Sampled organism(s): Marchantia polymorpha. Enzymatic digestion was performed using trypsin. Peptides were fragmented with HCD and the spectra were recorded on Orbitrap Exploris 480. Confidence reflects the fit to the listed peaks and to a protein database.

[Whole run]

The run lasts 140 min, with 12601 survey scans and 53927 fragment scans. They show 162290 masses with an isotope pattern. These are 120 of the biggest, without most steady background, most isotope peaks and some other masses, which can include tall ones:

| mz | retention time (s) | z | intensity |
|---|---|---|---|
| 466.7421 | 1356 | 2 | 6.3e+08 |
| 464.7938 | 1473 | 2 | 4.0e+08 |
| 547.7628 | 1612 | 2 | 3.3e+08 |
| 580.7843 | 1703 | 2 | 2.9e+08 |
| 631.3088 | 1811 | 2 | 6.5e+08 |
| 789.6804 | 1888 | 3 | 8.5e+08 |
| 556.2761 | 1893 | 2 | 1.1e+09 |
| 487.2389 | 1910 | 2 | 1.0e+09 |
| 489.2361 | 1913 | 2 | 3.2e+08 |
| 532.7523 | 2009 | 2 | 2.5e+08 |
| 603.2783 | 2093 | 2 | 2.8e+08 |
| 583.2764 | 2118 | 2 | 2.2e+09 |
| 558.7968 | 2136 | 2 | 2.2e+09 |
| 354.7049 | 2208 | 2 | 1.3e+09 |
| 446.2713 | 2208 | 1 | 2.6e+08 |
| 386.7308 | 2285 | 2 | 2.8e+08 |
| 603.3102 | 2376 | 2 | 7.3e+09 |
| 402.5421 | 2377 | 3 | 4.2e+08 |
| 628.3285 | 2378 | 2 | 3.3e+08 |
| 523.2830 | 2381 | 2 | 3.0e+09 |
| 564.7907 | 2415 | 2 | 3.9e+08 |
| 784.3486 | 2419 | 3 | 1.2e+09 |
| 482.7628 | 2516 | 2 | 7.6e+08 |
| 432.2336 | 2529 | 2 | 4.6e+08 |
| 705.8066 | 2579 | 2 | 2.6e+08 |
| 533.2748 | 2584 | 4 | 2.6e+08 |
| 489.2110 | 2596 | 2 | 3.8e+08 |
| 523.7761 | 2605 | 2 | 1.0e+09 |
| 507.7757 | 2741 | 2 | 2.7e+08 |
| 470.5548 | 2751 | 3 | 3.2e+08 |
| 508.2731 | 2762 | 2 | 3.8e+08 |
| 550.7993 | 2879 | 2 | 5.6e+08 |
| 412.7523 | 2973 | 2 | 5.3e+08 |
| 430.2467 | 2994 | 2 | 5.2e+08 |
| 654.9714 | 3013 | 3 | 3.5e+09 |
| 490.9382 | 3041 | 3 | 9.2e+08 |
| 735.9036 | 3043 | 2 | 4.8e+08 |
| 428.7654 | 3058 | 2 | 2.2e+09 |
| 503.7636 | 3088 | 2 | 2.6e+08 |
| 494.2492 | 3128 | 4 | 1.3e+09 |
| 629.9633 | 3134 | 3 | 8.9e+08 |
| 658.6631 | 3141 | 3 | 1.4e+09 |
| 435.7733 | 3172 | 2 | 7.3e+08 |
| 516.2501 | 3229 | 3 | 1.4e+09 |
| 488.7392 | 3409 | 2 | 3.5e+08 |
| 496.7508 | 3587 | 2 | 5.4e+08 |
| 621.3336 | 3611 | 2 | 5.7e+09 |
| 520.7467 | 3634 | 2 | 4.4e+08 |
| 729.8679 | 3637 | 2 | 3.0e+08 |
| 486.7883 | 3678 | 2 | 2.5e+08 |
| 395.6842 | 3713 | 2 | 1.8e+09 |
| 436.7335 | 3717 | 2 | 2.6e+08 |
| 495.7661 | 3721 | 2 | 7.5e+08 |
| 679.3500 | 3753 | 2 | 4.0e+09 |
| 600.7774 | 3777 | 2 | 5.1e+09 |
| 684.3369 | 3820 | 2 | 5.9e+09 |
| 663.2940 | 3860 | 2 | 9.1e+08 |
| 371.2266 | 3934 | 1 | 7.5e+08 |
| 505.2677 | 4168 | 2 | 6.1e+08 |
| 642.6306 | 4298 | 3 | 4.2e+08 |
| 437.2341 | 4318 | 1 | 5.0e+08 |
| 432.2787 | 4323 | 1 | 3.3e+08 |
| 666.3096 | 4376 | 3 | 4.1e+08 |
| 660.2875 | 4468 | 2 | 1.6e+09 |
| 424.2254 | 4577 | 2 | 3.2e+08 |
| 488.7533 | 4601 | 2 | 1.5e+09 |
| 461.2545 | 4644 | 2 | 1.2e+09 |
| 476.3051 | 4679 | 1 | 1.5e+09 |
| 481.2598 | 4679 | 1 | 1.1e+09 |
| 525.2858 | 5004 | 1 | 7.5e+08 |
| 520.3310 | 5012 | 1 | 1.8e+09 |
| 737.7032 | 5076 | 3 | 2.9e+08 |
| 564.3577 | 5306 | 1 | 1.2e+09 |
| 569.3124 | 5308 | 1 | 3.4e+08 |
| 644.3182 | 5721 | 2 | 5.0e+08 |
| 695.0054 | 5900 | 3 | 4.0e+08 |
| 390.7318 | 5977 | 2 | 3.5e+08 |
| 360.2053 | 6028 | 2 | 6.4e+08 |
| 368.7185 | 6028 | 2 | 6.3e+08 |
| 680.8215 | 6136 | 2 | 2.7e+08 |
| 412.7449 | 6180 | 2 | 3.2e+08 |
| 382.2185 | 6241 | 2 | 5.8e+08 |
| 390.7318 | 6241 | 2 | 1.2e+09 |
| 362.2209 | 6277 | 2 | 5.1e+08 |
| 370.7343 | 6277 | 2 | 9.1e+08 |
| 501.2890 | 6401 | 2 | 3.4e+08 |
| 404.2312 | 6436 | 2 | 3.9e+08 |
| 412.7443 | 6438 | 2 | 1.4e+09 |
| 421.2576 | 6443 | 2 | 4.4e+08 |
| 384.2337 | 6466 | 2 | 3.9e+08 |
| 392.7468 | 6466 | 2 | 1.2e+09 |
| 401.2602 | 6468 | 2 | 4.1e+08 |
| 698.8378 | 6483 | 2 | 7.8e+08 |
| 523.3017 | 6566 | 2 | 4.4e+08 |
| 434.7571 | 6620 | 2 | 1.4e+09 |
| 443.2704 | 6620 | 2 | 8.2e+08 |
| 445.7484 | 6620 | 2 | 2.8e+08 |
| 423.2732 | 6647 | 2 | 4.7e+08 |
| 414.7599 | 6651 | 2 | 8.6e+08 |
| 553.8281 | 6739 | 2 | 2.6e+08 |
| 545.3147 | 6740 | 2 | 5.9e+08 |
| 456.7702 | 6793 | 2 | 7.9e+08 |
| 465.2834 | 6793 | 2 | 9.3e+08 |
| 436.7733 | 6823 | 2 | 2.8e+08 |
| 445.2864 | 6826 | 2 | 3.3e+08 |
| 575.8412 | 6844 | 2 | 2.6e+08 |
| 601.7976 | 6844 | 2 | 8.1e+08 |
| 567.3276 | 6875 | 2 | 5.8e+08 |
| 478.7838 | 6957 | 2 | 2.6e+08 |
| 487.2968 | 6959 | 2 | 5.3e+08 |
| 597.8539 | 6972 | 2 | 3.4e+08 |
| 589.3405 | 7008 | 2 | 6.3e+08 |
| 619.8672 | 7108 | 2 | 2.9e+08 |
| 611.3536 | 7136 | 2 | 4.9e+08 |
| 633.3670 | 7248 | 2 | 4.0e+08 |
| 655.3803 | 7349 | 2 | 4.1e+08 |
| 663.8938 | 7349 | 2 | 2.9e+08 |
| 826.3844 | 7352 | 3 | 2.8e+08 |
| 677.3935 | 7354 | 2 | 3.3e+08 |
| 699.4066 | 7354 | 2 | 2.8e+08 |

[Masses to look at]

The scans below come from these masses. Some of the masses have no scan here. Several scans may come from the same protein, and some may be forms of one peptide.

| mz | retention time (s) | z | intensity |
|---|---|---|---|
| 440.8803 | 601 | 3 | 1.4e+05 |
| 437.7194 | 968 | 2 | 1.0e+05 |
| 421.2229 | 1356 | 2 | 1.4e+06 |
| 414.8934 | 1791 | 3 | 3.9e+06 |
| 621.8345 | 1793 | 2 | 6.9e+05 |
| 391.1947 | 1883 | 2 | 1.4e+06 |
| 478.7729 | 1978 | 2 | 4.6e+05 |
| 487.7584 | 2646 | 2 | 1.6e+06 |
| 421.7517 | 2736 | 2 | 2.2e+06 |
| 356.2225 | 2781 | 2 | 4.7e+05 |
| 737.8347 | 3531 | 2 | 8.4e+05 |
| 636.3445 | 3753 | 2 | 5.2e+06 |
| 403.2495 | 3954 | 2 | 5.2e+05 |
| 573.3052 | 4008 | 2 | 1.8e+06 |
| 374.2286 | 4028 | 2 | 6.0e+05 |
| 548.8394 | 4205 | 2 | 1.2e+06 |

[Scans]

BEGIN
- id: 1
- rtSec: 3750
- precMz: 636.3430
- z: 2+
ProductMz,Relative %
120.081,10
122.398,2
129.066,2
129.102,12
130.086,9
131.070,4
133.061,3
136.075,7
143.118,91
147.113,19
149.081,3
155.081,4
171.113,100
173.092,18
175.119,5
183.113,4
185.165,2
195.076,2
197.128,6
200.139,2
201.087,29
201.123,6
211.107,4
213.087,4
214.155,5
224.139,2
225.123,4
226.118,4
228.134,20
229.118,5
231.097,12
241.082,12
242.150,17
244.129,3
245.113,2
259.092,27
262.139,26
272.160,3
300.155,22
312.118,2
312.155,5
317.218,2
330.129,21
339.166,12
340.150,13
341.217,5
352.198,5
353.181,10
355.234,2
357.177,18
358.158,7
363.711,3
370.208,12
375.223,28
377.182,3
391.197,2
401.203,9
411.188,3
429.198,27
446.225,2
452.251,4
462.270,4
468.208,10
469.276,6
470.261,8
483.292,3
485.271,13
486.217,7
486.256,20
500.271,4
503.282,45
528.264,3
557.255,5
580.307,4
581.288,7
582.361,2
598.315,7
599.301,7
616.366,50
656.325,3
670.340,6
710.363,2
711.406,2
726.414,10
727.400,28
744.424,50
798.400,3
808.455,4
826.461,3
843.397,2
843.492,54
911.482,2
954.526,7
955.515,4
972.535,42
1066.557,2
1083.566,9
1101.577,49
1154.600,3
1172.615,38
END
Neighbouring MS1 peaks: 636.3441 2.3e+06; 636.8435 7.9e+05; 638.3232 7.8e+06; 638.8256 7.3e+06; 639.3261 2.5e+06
Putative peptide: VAEEVQIQLDK [near certain]
From: SM/Sec1-family protein (AXG93_3960s1440, A0A176VIM0)
Annotation:
147.113  y1 +K
262.139  y2 +D
375.223  y3 +L
503.282  y4 +Q
616.366  y5 +I
744.424  y6 +Q
843.492  y7 +V
972.535  y8 +E
1101.577  y9 +E
1172.615  y10 +A
171.113  b2 +VA
300.155  b3 +E
429.198  b4 +E
528.264  b5 +V
656.325  b6 +Q
129.102  y1-H2O
130.086  y1-NH3
244.129  y2-H2O
245.113  y2-NH3
485.271  y4-H2O
486.256  y4-NH3
726.414  y6-H2O
727.400  y6-NH3
363.711  y6-H2O++
826.461  y7-NH3
954.526  y8-H2O
955.515  y8-NH3
1083.566  y9-H2O
1154.600  y10-H2O
411.188  b4-H2O
143.118  a2
272.160  a3
401.203  a4
500.271  a5
173.092  internal-AE-CO
200.139  internal-VQ-CO
201.087  internal-AE
201.123  internal-EV-CO
211.107  internal-EV-H2O
214.155  internal-QI-CO
228.134  internal-VQ
229.118  internal-EV
231.097  internal-EE-CO
241.082  internal-EE-H2O
242.150  internal-QI
259.092  internal-EE
312.118  internal-AEE-H2O
330.129  internal-AEE
339.166  internal-EVQ-H2O
340.150  internal-EEV-H2O
341.217  internal-VQI
355.234  internal-IQL
357.177  internal-EVQ
358.158  internal-EEV
370.208  internal-QIQ
469.276  internal-VQIQ
470.261  internal-EVQI
483.292  internal-QIQL
486.217  internal-EEVQ

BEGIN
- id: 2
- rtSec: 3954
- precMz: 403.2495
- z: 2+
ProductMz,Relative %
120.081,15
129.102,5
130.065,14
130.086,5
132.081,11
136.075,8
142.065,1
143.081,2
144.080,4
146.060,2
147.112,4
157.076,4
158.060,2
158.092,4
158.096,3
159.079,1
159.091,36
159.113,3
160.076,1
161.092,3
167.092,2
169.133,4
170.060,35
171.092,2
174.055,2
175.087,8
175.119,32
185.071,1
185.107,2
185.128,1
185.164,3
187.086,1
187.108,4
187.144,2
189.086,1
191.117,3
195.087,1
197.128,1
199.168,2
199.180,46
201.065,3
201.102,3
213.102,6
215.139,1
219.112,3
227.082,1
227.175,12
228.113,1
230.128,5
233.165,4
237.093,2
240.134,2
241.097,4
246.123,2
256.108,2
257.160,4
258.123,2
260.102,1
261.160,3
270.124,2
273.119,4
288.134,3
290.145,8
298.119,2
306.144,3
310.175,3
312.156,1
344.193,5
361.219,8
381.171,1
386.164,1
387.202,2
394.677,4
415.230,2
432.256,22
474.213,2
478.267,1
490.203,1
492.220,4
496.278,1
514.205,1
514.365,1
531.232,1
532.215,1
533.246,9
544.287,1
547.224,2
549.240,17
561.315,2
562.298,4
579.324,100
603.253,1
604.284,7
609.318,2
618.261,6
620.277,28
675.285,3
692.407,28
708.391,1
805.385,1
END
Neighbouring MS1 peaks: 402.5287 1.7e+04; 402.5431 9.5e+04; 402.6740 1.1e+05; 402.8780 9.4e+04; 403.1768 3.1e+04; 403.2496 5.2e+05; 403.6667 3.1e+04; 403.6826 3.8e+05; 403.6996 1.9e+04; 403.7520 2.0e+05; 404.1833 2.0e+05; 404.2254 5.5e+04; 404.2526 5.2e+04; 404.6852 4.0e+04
Putative peptide: ILFASVR [very likely]
From: Enoyl reductase (ER) domain-containing protein (AXG93_4321s1030, A0A176VPZ6)
Annotation:
175.119  y1 +R
361.219  y3 +SV
432.256  y4 +A
579.324  y5 +F
692.407  y6 +L
227.175  b2 +IL
158.092  y1-NH3
257.160  y2-NH3
344.193  y3-NH3
415.230  y4-NH3
561.315  y5-H2O
562.298  y5-NH3
199.180  a2
159.113  internal-SV-CO
187.108  internal-SV
191.117  internal-FA-CO
219.112  internal-FA
233.165  internal-LF-CO
261.160  internal-LF
288.134  internal-FAS-H2O
306.144  internal-FAS
120.081  immonium F

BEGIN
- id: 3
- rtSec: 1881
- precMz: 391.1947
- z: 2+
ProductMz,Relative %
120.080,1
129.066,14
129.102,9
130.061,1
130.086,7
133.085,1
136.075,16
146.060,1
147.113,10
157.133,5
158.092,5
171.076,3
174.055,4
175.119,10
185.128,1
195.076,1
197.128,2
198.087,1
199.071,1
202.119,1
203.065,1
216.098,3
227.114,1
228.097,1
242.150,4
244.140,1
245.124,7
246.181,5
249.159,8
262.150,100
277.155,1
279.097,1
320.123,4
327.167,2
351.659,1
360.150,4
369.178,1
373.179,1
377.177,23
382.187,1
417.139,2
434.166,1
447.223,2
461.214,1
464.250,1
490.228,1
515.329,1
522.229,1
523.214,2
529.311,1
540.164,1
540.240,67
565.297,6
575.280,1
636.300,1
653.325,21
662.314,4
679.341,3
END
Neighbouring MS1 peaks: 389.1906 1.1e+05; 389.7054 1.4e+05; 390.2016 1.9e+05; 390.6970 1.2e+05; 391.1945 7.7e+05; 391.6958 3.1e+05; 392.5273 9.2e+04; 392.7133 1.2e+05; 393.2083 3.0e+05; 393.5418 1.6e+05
Putative peptide: GAIYDSR [near certain]
From: glutathione transferase (AXG93_412s1020, A0A176VP93)
Annotation:
175.119  y1 +R
262.150  y2 +S
377.177  y3 +D
540.240  y4 +Y
653.325  y5 +I
327.167  y5++
129.066  b2 +GA
242.150  b3 +I
158.092  y1-NH3
244.140  y2-H2O
245.124  y2-NH3
360.150  y3-NH3
522.229  y4-H2O
523.214  y4-NH3
636.300  y5-NH3
382.187  p-H2O++
157.133  internal-AI-CO
185.128  internal-AI
203.065  internal-DS
249.159  internal-IY-CO
277.155  internal-IY
279.097  internal-YD
136.075  immonium Y

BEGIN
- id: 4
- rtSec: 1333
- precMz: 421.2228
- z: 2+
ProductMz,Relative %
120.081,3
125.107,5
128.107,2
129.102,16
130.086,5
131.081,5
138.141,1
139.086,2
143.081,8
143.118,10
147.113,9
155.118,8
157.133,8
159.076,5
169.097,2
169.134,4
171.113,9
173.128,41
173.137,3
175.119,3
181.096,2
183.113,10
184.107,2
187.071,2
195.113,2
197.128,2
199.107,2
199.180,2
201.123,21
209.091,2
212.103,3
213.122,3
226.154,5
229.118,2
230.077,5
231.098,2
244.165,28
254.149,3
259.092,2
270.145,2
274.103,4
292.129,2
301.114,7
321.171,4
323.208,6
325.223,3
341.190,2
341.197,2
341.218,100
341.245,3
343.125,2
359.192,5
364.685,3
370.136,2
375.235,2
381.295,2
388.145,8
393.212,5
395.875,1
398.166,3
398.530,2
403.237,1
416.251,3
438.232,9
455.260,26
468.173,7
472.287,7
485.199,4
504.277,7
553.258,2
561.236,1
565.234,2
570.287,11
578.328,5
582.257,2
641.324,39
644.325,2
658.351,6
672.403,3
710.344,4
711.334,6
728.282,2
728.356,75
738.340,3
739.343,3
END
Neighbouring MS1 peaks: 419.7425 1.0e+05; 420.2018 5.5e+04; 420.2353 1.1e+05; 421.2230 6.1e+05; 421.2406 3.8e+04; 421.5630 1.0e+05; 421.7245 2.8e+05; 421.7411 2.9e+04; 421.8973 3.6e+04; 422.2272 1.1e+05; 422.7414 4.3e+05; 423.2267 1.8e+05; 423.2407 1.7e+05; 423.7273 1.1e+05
Putative peptide: LSADNPPK [near certain]
From: C2 domain-containing protein (AXG93_1921s1210, A0A176WMR2)
Annotation:
147.113  y1 +K
244.165  y2 +P
341.218  y3 +P
455.260  y4 +N
570.287  y5 +D
641.324  y6 +A
728.356  y7 +S
364.685  y7++
201.123  b2 +LS
129.102  y1-H2O
130.086  y1-NH3
226.154  y2-H2O
323.208  y3-H2O
438.232  y4-NH3
553.258  y5-NH3
710.344  y7-H2O
711.334  y7-NH3
183.113  b2-H2O
254.149  b3-H2O
173.128  a2
131.081  internal-SA-CO
159.076  internal-SA
184.107  internal-NP-CO
187.071  internal-AD
195.113  internal-PP
212.103  internal-NP
230.077  internal-DN
274.103  internal-SAD
301.114  internal-ADN
388.145  internal-SADN
398.166  internal-ADNP

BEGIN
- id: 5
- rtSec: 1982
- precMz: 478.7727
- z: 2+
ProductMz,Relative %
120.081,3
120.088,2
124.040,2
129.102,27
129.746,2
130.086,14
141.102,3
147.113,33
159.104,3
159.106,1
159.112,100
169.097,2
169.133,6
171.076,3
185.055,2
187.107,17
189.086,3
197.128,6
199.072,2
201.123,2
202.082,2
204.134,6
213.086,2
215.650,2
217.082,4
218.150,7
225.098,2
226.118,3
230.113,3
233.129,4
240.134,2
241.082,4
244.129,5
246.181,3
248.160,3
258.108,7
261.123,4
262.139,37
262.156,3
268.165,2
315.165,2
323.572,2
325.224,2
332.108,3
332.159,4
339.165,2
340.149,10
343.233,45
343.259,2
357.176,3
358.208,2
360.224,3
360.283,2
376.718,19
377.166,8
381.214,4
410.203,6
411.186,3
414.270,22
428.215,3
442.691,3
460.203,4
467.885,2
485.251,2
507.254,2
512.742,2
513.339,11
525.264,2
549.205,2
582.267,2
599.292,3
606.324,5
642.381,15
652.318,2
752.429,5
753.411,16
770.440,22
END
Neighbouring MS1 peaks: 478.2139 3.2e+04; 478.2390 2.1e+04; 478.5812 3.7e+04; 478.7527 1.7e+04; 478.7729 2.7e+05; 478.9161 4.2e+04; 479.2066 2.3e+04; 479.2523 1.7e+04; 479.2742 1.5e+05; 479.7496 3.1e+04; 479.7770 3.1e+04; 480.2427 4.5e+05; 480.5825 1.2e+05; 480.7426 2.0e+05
Putative peptide: SVQEVAPVK [near certain]
From: Importin N-terminal domain-containing protein (Mp_6g14940, A0AAF6BS56)
Annotation:
147.113  y1 +K
246.181  y2 +V
343.233  y3 +P
414.270  y4 +A
513.339  y5 +V
642.381  y6 +E
770.440  y7 +Q
187.107  b2 +SV
315.165  b3 +Q
129.102  y1-H2O
130.086  y1-NH3
325.224  y3-H2O
752.429  y7-H2O
753.411  y7-NH3
376.718  y7-H2O++
169.097  b2-H2O
525.264  b5-H2O
159.112  a2
169.133  internal-PV-CO
197.128  internal-PV
230.113  internal-QE-CO
258.108  internal-QE
268.165  internal-VAP
339.165  internal-VQE-H2O
357.176  internal-VQE
428.215  internal-QEVA

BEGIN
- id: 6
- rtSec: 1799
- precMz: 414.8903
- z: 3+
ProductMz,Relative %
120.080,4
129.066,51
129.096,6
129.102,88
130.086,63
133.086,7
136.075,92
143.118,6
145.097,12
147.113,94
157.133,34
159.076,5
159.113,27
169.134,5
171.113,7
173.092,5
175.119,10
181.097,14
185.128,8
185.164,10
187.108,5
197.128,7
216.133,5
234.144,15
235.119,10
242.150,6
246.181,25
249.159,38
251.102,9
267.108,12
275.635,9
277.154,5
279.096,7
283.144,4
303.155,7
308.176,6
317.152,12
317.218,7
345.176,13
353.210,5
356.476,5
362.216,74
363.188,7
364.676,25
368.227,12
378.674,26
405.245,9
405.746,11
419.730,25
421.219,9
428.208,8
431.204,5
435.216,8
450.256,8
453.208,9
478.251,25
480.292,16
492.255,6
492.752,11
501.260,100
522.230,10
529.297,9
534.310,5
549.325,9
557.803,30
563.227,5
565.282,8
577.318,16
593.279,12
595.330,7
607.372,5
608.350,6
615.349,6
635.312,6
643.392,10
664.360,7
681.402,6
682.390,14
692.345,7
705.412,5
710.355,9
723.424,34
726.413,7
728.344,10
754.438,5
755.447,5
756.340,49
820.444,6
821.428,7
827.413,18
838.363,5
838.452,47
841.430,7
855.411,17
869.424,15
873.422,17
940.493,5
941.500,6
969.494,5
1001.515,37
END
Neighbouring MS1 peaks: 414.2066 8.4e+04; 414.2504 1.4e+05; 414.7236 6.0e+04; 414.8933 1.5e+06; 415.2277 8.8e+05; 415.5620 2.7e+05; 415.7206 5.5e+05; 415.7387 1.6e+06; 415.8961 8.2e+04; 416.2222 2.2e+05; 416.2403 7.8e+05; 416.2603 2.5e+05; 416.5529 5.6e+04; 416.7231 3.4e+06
Relative to scan 3, this peptide measures about 461.27 Da heavier. Recurring here: scan 3's b2 and b3. Moved by the same mass, divided by the ion's charge: scan 3's y2 to 723.424 (y6 here), y3 to 838.452 (y7 here), y4 to 1001.515 (y8 here), y5++ to 557.803 (y9++ here).
Putative peptide: GAIYDSRPHVK [near certain]
From: glutathione transferase (AXG93_412s1020, A0A176VP93)
Annotation:
147.113  y1 +K
246.181  y2 +V
480.292  y4 +PH
723.424  y6 +SR
362.216  y6++
838.452  y7 +D
419.730  y7++
1001.515  y8 +Y
501.260  y8++
557.803  y9++ +I
129.066  b2 +GA
242.150  b3 +I
129.102  y1-H2O
130.086  y1-NH3
705.412  y6-H2O
353.210  y6-H2O++
820.444  y7-H2O
821.428  y7-NH3
492.255  y8-H2O++
492.752  y8-NH3++
157.133  internal-AI-CO
185.128  internal-AI
235.119  internal-PH
249.159  internal-IY-CO
251.102  internal-YD-CO
277.154  internal-IY
279.096  internal-YD
478.251  internal-SRPH
522.230  internal-YDSR
136.075  immonium Y

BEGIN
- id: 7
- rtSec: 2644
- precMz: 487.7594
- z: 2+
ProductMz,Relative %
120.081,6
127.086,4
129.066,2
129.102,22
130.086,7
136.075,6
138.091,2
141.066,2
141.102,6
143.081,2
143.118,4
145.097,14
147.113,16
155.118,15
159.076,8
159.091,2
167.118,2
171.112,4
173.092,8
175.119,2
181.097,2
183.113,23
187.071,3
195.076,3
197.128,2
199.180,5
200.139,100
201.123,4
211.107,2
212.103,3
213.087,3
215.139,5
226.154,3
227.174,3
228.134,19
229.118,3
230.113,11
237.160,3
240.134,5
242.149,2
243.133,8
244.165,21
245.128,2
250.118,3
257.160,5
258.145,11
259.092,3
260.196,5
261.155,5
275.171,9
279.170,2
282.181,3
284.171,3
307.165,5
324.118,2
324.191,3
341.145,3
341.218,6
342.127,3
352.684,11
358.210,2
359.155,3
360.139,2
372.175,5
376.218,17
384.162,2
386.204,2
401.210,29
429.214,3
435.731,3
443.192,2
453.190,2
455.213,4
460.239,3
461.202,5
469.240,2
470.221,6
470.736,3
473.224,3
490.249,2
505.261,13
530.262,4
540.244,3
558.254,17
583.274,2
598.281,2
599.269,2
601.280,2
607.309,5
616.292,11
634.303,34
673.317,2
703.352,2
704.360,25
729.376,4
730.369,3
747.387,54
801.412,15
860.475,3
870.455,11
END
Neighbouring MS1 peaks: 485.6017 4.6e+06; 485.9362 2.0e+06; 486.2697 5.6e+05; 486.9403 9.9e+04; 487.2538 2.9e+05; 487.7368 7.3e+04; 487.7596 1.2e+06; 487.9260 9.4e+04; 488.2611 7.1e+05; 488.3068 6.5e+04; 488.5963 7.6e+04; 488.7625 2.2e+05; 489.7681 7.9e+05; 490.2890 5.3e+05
Putative peptide: NLLEETQK [near certain]
From: Uncharacterized protein (Mp_1g07380, A0AAF6AMJ4)
Annotation:
147.113  y1 +K
275.171  y2 +Q
376.218  y3 +T
505.261  y4 +E
634.303  y5 +E
747.387  y6 +L
860.475  y7 +L
228.134  b2 +NL
341.218  b3 +L
129.102  y1-H2O
130.086  y1-NH3
257.160  y2-H2O
258.145  y2-NH3
358.210  y3-H2O
616.292  y5-H2O
729.376  y6-H2O
211.107  b2-NH3
324.191  b3-NH3
200.139  a2
199.180  internal-LL-CO
212.103  internal-TQ-H2O
215.139  internal-LE-CO
227.174  internal-LL
230.113  internal-TQ
243.133  internal-LE
259.092  internal-EE
341.145  internal-ETQ-H2O
342.127  internal-EET-H2O
359.155  internal-ETQ
360.139  internal-EET
372.175  internal-LEE
473.224  internal-LEET

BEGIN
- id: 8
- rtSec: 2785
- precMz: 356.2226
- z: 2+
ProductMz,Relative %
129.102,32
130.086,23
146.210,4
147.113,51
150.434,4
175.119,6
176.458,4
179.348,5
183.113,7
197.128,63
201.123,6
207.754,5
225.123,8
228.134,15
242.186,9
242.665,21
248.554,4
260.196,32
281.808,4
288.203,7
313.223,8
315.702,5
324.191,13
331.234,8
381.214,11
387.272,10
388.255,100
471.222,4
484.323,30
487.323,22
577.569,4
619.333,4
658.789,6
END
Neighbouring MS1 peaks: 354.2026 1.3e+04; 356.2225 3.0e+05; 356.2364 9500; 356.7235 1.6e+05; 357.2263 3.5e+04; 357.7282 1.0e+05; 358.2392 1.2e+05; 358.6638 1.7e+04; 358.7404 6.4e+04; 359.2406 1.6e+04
Putative peptide: (pyro)-QLVGALK [near certain]
From: C2 domain-containing protein (AXG93_1921s1210, A0A176WMR2)
Annotation:
147.113  y1 +K
260.196  y2 +L
331.234  y3 +A
388.255  y4 +G
487.323  y5 +V
225.123  b2 +(pyro)-QL
324.191  b3 +V
381.214  b4 +G
129.102  y1-H2O
130.086  y1-NH3
242.186  y2-H2O
313.223  y3-H2O
197.128  a2
228.134  internal-VGA

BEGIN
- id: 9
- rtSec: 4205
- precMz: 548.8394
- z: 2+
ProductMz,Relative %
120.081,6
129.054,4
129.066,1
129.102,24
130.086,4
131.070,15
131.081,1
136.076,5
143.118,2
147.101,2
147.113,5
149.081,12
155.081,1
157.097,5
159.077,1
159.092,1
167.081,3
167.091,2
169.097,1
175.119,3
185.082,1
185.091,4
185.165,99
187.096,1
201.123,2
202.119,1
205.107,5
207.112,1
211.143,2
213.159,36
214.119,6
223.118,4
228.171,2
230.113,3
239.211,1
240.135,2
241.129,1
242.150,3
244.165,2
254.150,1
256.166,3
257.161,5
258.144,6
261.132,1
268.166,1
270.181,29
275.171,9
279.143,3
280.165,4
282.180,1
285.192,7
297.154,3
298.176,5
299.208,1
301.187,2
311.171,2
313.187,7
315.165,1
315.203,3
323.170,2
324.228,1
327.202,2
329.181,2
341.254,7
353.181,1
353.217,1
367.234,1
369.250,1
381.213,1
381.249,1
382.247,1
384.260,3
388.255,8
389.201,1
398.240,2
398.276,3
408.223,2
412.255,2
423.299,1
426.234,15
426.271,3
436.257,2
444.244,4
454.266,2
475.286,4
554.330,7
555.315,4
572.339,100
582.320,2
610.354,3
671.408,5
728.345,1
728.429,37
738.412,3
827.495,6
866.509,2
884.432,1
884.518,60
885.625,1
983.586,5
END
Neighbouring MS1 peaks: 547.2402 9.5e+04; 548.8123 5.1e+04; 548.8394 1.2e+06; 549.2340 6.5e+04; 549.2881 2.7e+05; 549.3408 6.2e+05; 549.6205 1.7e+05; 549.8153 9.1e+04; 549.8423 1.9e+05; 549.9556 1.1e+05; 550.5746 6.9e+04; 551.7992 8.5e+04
Putative peptide: LVGVGVPSLQK [near certain]
From: C2 domain-containing protein (AXG93_1921s1210, A0A176WMR2)
Annotation:
147.113  y1 +K
275.171  y2 +Q
388.255  y3 +L
475.286  y4 +S
572.339  y5 +P
671.408  y6 +V
728.429  y7 +G
827.495  y8 +V
884.518  y9 +G
983.586  y10 +V
213.159  b2 +LV
270.181  b3 +G
369.250  b4 +V
426.271  b5 +G
129.102  y1-H2O
130.086  y1-NH3
257.161  y2-H2O
258.144  y2-NH3
554.330  y5-H2O
555.315  y5-NH3
327.202  y6-H2O++
866.509  y9-H2O
185.165  a2
341.254  a4
398.276  a5
157.097  internal-VG
167.081  internal-PS-H2O
185.091  internal-PS
201.123  internal-SL
214.119  internal-GVG
242.150  internal-LQ
254.150  internal-GVP
256.166  internal-VGV
280.165  internal-PSL-H2O
298.176  internal-PSL
311.171  internal-SLQ-H2O
313.187  internal-VGVG
329.181  internal-SLQ
353.217  internal-VGVP
426.234  internal-PSLQ

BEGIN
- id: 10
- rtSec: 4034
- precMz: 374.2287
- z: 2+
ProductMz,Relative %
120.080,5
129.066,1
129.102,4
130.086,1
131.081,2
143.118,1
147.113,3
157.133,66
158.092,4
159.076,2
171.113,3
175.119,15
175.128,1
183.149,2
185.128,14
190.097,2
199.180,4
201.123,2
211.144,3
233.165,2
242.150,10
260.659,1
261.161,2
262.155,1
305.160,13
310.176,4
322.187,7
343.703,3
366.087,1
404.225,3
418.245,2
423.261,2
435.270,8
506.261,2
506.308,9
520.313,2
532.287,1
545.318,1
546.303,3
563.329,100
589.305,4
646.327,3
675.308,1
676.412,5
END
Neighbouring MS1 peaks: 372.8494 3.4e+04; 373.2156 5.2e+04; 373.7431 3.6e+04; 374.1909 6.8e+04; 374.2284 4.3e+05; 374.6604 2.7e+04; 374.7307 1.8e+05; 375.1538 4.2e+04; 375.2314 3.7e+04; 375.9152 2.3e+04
Putative peptide: ALGAIFR [near certain]
From: C2 domain-containing protein (AXG93_1921s1210, A0A176WMR2)
Annotation:
175.119  y1 +R
322.187  y2 +F
435.270  y3 +I
506.308  y4 +A
563.329  y5 +G
676.412  y6 +L
185.128  b2 +AL
242.150  b3 +G
158.092  y1-NH3
305.160  y2-NH3
418.245  y3-NH3
546.303  y5-NH3
157.133  a2
129.066  internal-GA
143.118  internal-LG-CO
171.113  internal-LG
233.165  internal-IF-CO
261.161  internal-IF
120.080  immonium F

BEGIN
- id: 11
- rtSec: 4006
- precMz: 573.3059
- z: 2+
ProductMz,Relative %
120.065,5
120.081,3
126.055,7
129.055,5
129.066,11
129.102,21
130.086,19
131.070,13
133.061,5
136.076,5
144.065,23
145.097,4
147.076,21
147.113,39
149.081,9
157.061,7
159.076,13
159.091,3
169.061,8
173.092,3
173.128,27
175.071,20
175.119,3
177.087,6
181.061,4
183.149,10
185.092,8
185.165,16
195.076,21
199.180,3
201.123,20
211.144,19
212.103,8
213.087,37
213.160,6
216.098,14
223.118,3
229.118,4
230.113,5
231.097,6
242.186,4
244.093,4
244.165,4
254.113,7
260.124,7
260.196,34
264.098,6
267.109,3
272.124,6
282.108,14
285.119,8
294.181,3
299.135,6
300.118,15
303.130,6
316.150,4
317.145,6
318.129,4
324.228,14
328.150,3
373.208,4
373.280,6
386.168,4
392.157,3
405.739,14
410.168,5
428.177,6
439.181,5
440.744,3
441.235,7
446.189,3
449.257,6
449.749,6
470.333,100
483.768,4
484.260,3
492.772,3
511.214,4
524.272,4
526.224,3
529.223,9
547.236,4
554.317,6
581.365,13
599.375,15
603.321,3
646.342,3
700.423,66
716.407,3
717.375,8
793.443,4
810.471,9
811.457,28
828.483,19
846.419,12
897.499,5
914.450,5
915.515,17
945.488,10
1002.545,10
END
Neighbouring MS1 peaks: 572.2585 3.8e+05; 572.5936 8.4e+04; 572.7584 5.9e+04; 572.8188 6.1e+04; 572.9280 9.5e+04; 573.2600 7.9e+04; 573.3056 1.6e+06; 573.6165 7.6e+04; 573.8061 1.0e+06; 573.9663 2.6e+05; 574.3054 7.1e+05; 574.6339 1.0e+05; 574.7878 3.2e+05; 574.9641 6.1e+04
Putative peptide: (ac)-TSSQTEPLLK [near certain]
From: Protein SSUH2 homolog (MARPO_0040s0094, A0A2R6X2V7)
Annotation:
147.113  y1 +K
260.196  y2 +L
373.280  y3 +L
470.333  y4 +P
599.375  y5 +E
700.423  y6 +T
828.483  y7 +Q
915.515  y8 +S
1002.545  y9 +S
144.065  b1 +(ac)-T
231.097  b2 +S
318.129  b3 +S
446.189  b4 +Q
547.236  b5 +T
129.102  y1-H2O
130.086  y1-NH3
242.186  y2-H2O
581.365  y5-H2O
810.471  y7-H2O
811.457  y7-NH3
405.739  y7-H2O++
897.499  y8-H2O
449.257  y8-H2O++
449.749  y8-NH3++
492.772  y9-H2O++
213.087  b2-H2O
300.118  b3-H2O
428.177  b4-H2O
529.223  b5-H2O
147.076  internal-SS-CO
157.061  internal-SS-H2O
175.071  internal-SS
183.149  internal-PL-CO
211.144  internal-PL
212.103  internal-QT-H2O
216.098  internal-SQ
230.113  internal-QT
285.119  internal-SSQ-H2O
299.135  internal-SQT-H2O
303.130  internal-SSQ
317.145  internal-SQT
324.228  internal-PLL
328.150  internal-TEP
441.235  internal-TEPL

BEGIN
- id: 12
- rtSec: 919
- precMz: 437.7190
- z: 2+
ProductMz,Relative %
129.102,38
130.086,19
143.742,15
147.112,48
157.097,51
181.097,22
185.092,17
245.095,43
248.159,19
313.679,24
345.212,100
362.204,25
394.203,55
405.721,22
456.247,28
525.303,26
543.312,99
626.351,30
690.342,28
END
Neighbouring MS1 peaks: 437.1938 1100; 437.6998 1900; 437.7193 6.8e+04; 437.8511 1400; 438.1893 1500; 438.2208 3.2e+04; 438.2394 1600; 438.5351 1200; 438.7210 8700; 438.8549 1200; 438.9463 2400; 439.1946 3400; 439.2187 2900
Putative peptide: SPM(ox)PTPTK [very likely]
From: C2 domain-containing protein (AXG93_1921s1210, A0A176WMR2)
Annotation:
147.112  y1 +K
248.159  y2 +T
345.212  y3 +P
543.312  y5 +PT
690.342  y6 +M(ox)
394.203  y7++ +P
185.092  b2 +SP
129.102  y1-H2O
130.086  y1-NH3
525.303  y5-H2O
626.351  y6-CH4SO
362.204  y7-CH4SO++
157.097  a2
405.721  p-CH4SO++
245.095  internal-PM(ox)

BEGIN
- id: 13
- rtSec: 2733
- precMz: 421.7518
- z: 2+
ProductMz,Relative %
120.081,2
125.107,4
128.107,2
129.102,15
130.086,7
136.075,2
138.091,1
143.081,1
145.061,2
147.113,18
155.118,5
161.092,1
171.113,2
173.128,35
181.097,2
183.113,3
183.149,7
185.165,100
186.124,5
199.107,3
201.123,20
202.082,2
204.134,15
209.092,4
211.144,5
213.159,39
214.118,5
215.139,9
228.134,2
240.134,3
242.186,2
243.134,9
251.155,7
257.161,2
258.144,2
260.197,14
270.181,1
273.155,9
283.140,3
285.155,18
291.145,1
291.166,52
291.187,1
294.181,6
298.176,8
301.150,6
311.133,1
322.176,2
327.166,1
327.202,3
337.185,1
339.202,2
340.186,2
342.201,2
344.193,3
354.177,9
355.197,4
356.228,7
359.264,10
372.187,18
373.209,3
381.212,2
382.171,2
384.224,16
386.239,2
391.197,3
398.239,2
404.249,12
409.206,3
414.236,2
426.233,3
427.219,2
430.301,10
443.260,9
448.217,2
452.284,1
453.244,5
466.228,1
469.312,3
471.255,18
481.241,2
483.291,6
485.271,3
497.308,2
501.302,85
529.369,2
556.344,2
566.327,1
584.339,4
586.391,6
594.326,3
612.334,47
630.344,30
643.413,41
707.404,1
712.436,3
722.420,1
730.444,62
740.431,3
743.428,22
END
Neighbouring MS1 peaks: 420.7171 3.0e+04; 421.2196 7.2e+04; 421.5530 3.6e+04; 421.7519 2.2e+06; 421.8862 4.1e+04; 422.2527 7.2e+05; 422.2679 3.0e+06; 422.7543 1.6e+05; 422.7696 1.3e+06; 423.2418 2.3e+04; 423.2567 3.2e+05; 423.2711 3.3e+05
Putative peptide: VLEPLSGK [near certain]
From: Enoyl reductase (ER) domain-containing protein (AXG93_4321s1030, A0A176VPZ6)
Annotation:
147.113  y1 +K
204.134  y2 +G
291.166  y3 +S
404.249  y4 +L
501.302  y5 +P
251.155  y5++
630.344  y6 +E
743.428  y7 +L
213.159  b2 +VL
342.201  b3 +E
129.102  y1-H2O
130.086  y1-NH3
186.124  y2-H2O
273.155  y3-H2O
386.239  y4-H2O
483.291  y5-H2O
612.334  y6-H2O
185.165  a2
145.061  internal-SG
183.149  internal-PL-CO
211.144  internal-PL
215.139  internal-LE-CO
243.134  internal-LE
298.176  internal-PLS
322.176  internal-LEP-H2O
340.186  internal-LEP
355.197  internal-PLSG
427.219  internal-EPLS
Another precursor seems to contribute: LSGGVAVIK, 2+, precursor 422.27. Ions: b2 201.123, b3 258.144, y2 260.197, y3 359.264, b5 414.236, y4 430.301, b6 485.271, y5 529.369, b7 584.339, y6 586.391, y7 643.413, y8 730.444

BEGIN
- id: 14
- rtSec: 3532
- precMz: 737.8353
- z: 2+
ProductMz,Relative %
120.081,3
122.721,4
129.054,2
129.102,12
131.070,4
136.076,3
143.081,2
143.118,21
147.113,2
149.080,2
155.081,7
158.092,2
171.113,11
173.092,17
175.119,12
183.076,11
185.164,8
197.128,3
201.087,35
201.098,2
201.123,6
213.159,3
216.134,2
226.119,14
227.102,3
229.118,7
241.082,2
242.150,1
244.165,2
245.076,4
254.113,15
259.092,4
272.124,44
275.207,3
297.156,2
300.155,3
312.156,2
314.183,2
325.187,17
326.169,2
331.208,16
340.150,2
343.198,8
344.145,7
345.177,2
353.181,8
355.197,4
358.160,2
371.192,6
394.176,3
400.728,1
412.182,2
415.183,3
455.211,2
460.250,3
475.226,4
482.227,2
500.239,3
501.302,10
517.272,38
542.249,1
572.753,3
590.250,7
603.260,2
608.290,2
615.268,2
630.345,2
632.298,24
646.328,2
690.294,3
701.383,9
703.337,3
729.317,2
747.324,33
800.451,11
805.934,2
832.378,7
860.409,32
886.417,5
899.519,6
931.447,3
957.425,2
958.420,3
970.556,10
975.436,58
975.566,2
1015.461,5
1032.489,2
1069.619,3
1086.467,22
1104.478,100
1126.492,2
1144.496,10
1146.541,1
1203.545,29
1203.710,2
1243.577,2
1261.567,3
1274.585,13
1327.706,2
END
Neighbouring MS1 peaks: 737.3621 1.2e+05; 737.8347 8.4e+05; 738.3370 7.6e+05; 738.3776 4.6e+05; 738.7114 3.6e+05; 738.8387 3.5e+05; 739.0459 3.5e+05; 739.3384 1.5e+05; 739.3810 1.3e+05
Putative peptide: EAAVEDLDDGEGVR [near certain]
From: Uncharacterized protein (Mp_1g07380, A0AAF6AMJ4)
Annotation:
175.119  y1 +R
331.208  y3 +GV
460.250  y4 +E
517.272  y5 +G
632.298  y6 +D
747.324  y7 +D
860.409  y8 +L
975.436  y9 +D
1104.478  y10 +E
1203.545  y11 +V
1274.585  y12 +A
201.087  b2 +EA
272.124  b3 +A
371.192  b4 +V
500.239  b5 +E
158.092  y1-NH3
314.183  y3-NH3
957.425  y9-H2O
1086.467  y10-H2O
183.076  b2-H2O
254.113  b3-H2O
353.181  b4-H2O
482.227  b5-H2O
173.092  a2
343.198  a4
729.317  p-NH3++
143.081  internal-AA
143.118  internal-AV-CO
171.113  internal-AV
201.123  internal-VE-CO
229.118  internal-VE
242.150  internal-AAV
245.076  internal-ED
300.155  internal-AVE
340.150  internal-EDL-H2O
344.145  internal-VED
358.160  internal-EDL
415.183  internal-AVED
958.420  y9-H2O isotope
Another precursor seems to contribute: SKEEESPVEEVAVVAEPEKK, 3+, precursor 738.38. Ions: y1 147.113, b2 216.134, y2 275.207, b3 345.177, y4 501.302, b5 603.260, y5 630.345, b6 690.294, y6 701.383, y7 800.451, b8 886.417, y8 899.519, y9 970.556, b9 1015.461, y10 1069.619, b10 1144.496, y12 1327.706

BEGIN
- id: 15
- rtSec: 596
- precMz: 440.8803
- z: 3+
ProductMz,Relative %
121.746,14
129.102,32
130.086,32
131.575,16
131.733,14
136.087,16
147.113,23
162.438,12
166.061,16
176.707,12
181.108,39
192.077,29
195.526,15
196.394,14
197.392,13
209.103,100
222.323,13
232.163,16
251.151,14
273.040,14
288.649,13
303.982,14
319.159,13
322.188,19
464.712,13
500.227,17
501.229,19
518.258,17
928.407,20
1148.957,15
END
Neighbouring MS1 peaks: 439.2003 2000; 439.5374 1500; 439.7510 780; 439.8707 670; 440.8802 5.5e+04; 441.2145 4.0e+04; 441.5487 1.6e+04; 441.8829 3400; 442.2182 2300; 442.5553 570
Putative peptide: AHLAGESHQAGDK [near certain]
From: Uncharacterized protein (Mp_1g07380, A0AAF6AMJ4)
Annotation:
147.113  y1 +K
131.575  y2++ +D
319.159  y3 +G
518.258  y5 +QA
928.407  y9
464.712  y9++
500.227  y10++ +A
209.103  b2 +AH
322.188  b3 +L
129.102  y1-H2O
130.086  y1-NH3
501.229  y5-NH3
181.108  a2
251.151  internal-HL

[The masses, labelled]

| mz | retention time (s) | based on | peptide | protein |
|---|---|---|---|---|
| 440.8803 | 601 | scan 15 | AHLAGESHQAGDK | Uncharacterized protein (A0AAF6AMJ4) |
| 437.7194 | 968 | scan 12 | SPM(ox)PTPTK | C2 domain-containing protein (A0A176WMR2) |
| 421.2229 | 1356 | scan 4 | LSADNPPK | C2 domain-containing protein (A0A176WMR2) |
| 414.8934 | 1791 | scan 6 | GAIYDSRPHVK | glutathione transferase (A0A176VP93) |
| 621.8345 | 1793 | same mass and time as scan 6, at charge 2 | GAIYDSRPHVK | glutathione transferase (A0A176VP93) |
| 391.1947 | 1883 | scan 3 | GAIYDSR | glutathione transferase (A0A176VP93) |
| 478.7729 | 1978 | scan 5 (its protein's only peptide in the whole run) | SVQEVAPVK | Importin N-terminal domain-containing protein (A0AAF6BS56) (rests on one peptide) |
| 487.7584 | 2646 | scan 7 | NLLEETQK | Uncharacterized protein (A0AAF6AMJ4) |
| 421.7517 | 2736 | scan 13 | VLEPLSGK | Enoyl reductase (ER) domain-containing protein (A0A176VPZ6) |
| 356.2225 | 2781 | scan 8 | (pyro)-QLVGALK | C2 domain-containing protein (A0A176WMR2) |
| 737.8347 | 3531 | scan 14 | EAAVEDLDDGEGVR | Uncharacterized protein (A0AAF6AMJ4) |
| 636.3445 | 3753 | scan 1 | VAEEVQIQLDK | SM/Sec1-family protein (A0A176VIM0) |
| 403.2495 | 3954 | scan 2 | ILFASVR | Enoyl reductase (ER) domain-containing protein (A0A176VPZ6) |
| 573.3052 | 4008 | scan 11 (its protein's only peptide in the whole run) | (ac)-TSSQTEPLLK | Protein SSUH2 homolog (A0A2R6X2V7) (rests on one peptide) |
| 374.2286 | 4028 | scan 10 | ALGAIFR | C2 domain-containing protein (A0A176WMR2) |
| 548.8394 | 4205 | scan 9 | LVGVGVPSLQK | C2 domain-containing protein (A0A176WMR2) |

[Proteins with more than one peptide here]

- Scans 2 and 13: 2 peptides of Enoyl reductase (ER) domain-containing protein (AXG93_4321s1030, A0A176VPZ6). These scans cover residues 346-352 and 411-418 of its 448 residues.
- Scans 3 and 6: 2 peptides of glutathione transferase (AXG93_412s1020, A0A176VP93). These scans cover residues 184-194 of its 217 residues.
- Scans 4, 8, 9, 10 and 12: 5 peptides of C2 domain-containing protein (AXG93_1921s1210, A0A176WMR2). These scans cover residues 154-161, 859-865, 1491-1498, 1769-1779 and 2099-2105 of its 2294 residues.
- Scans 7, 14 and 15: 3 peptides of Uncharacterized protein (Mp_1g07380, A0AAF6AMJ4). These scans cover residues 149-162, 431-443 and 568-575 of its 3308 residues.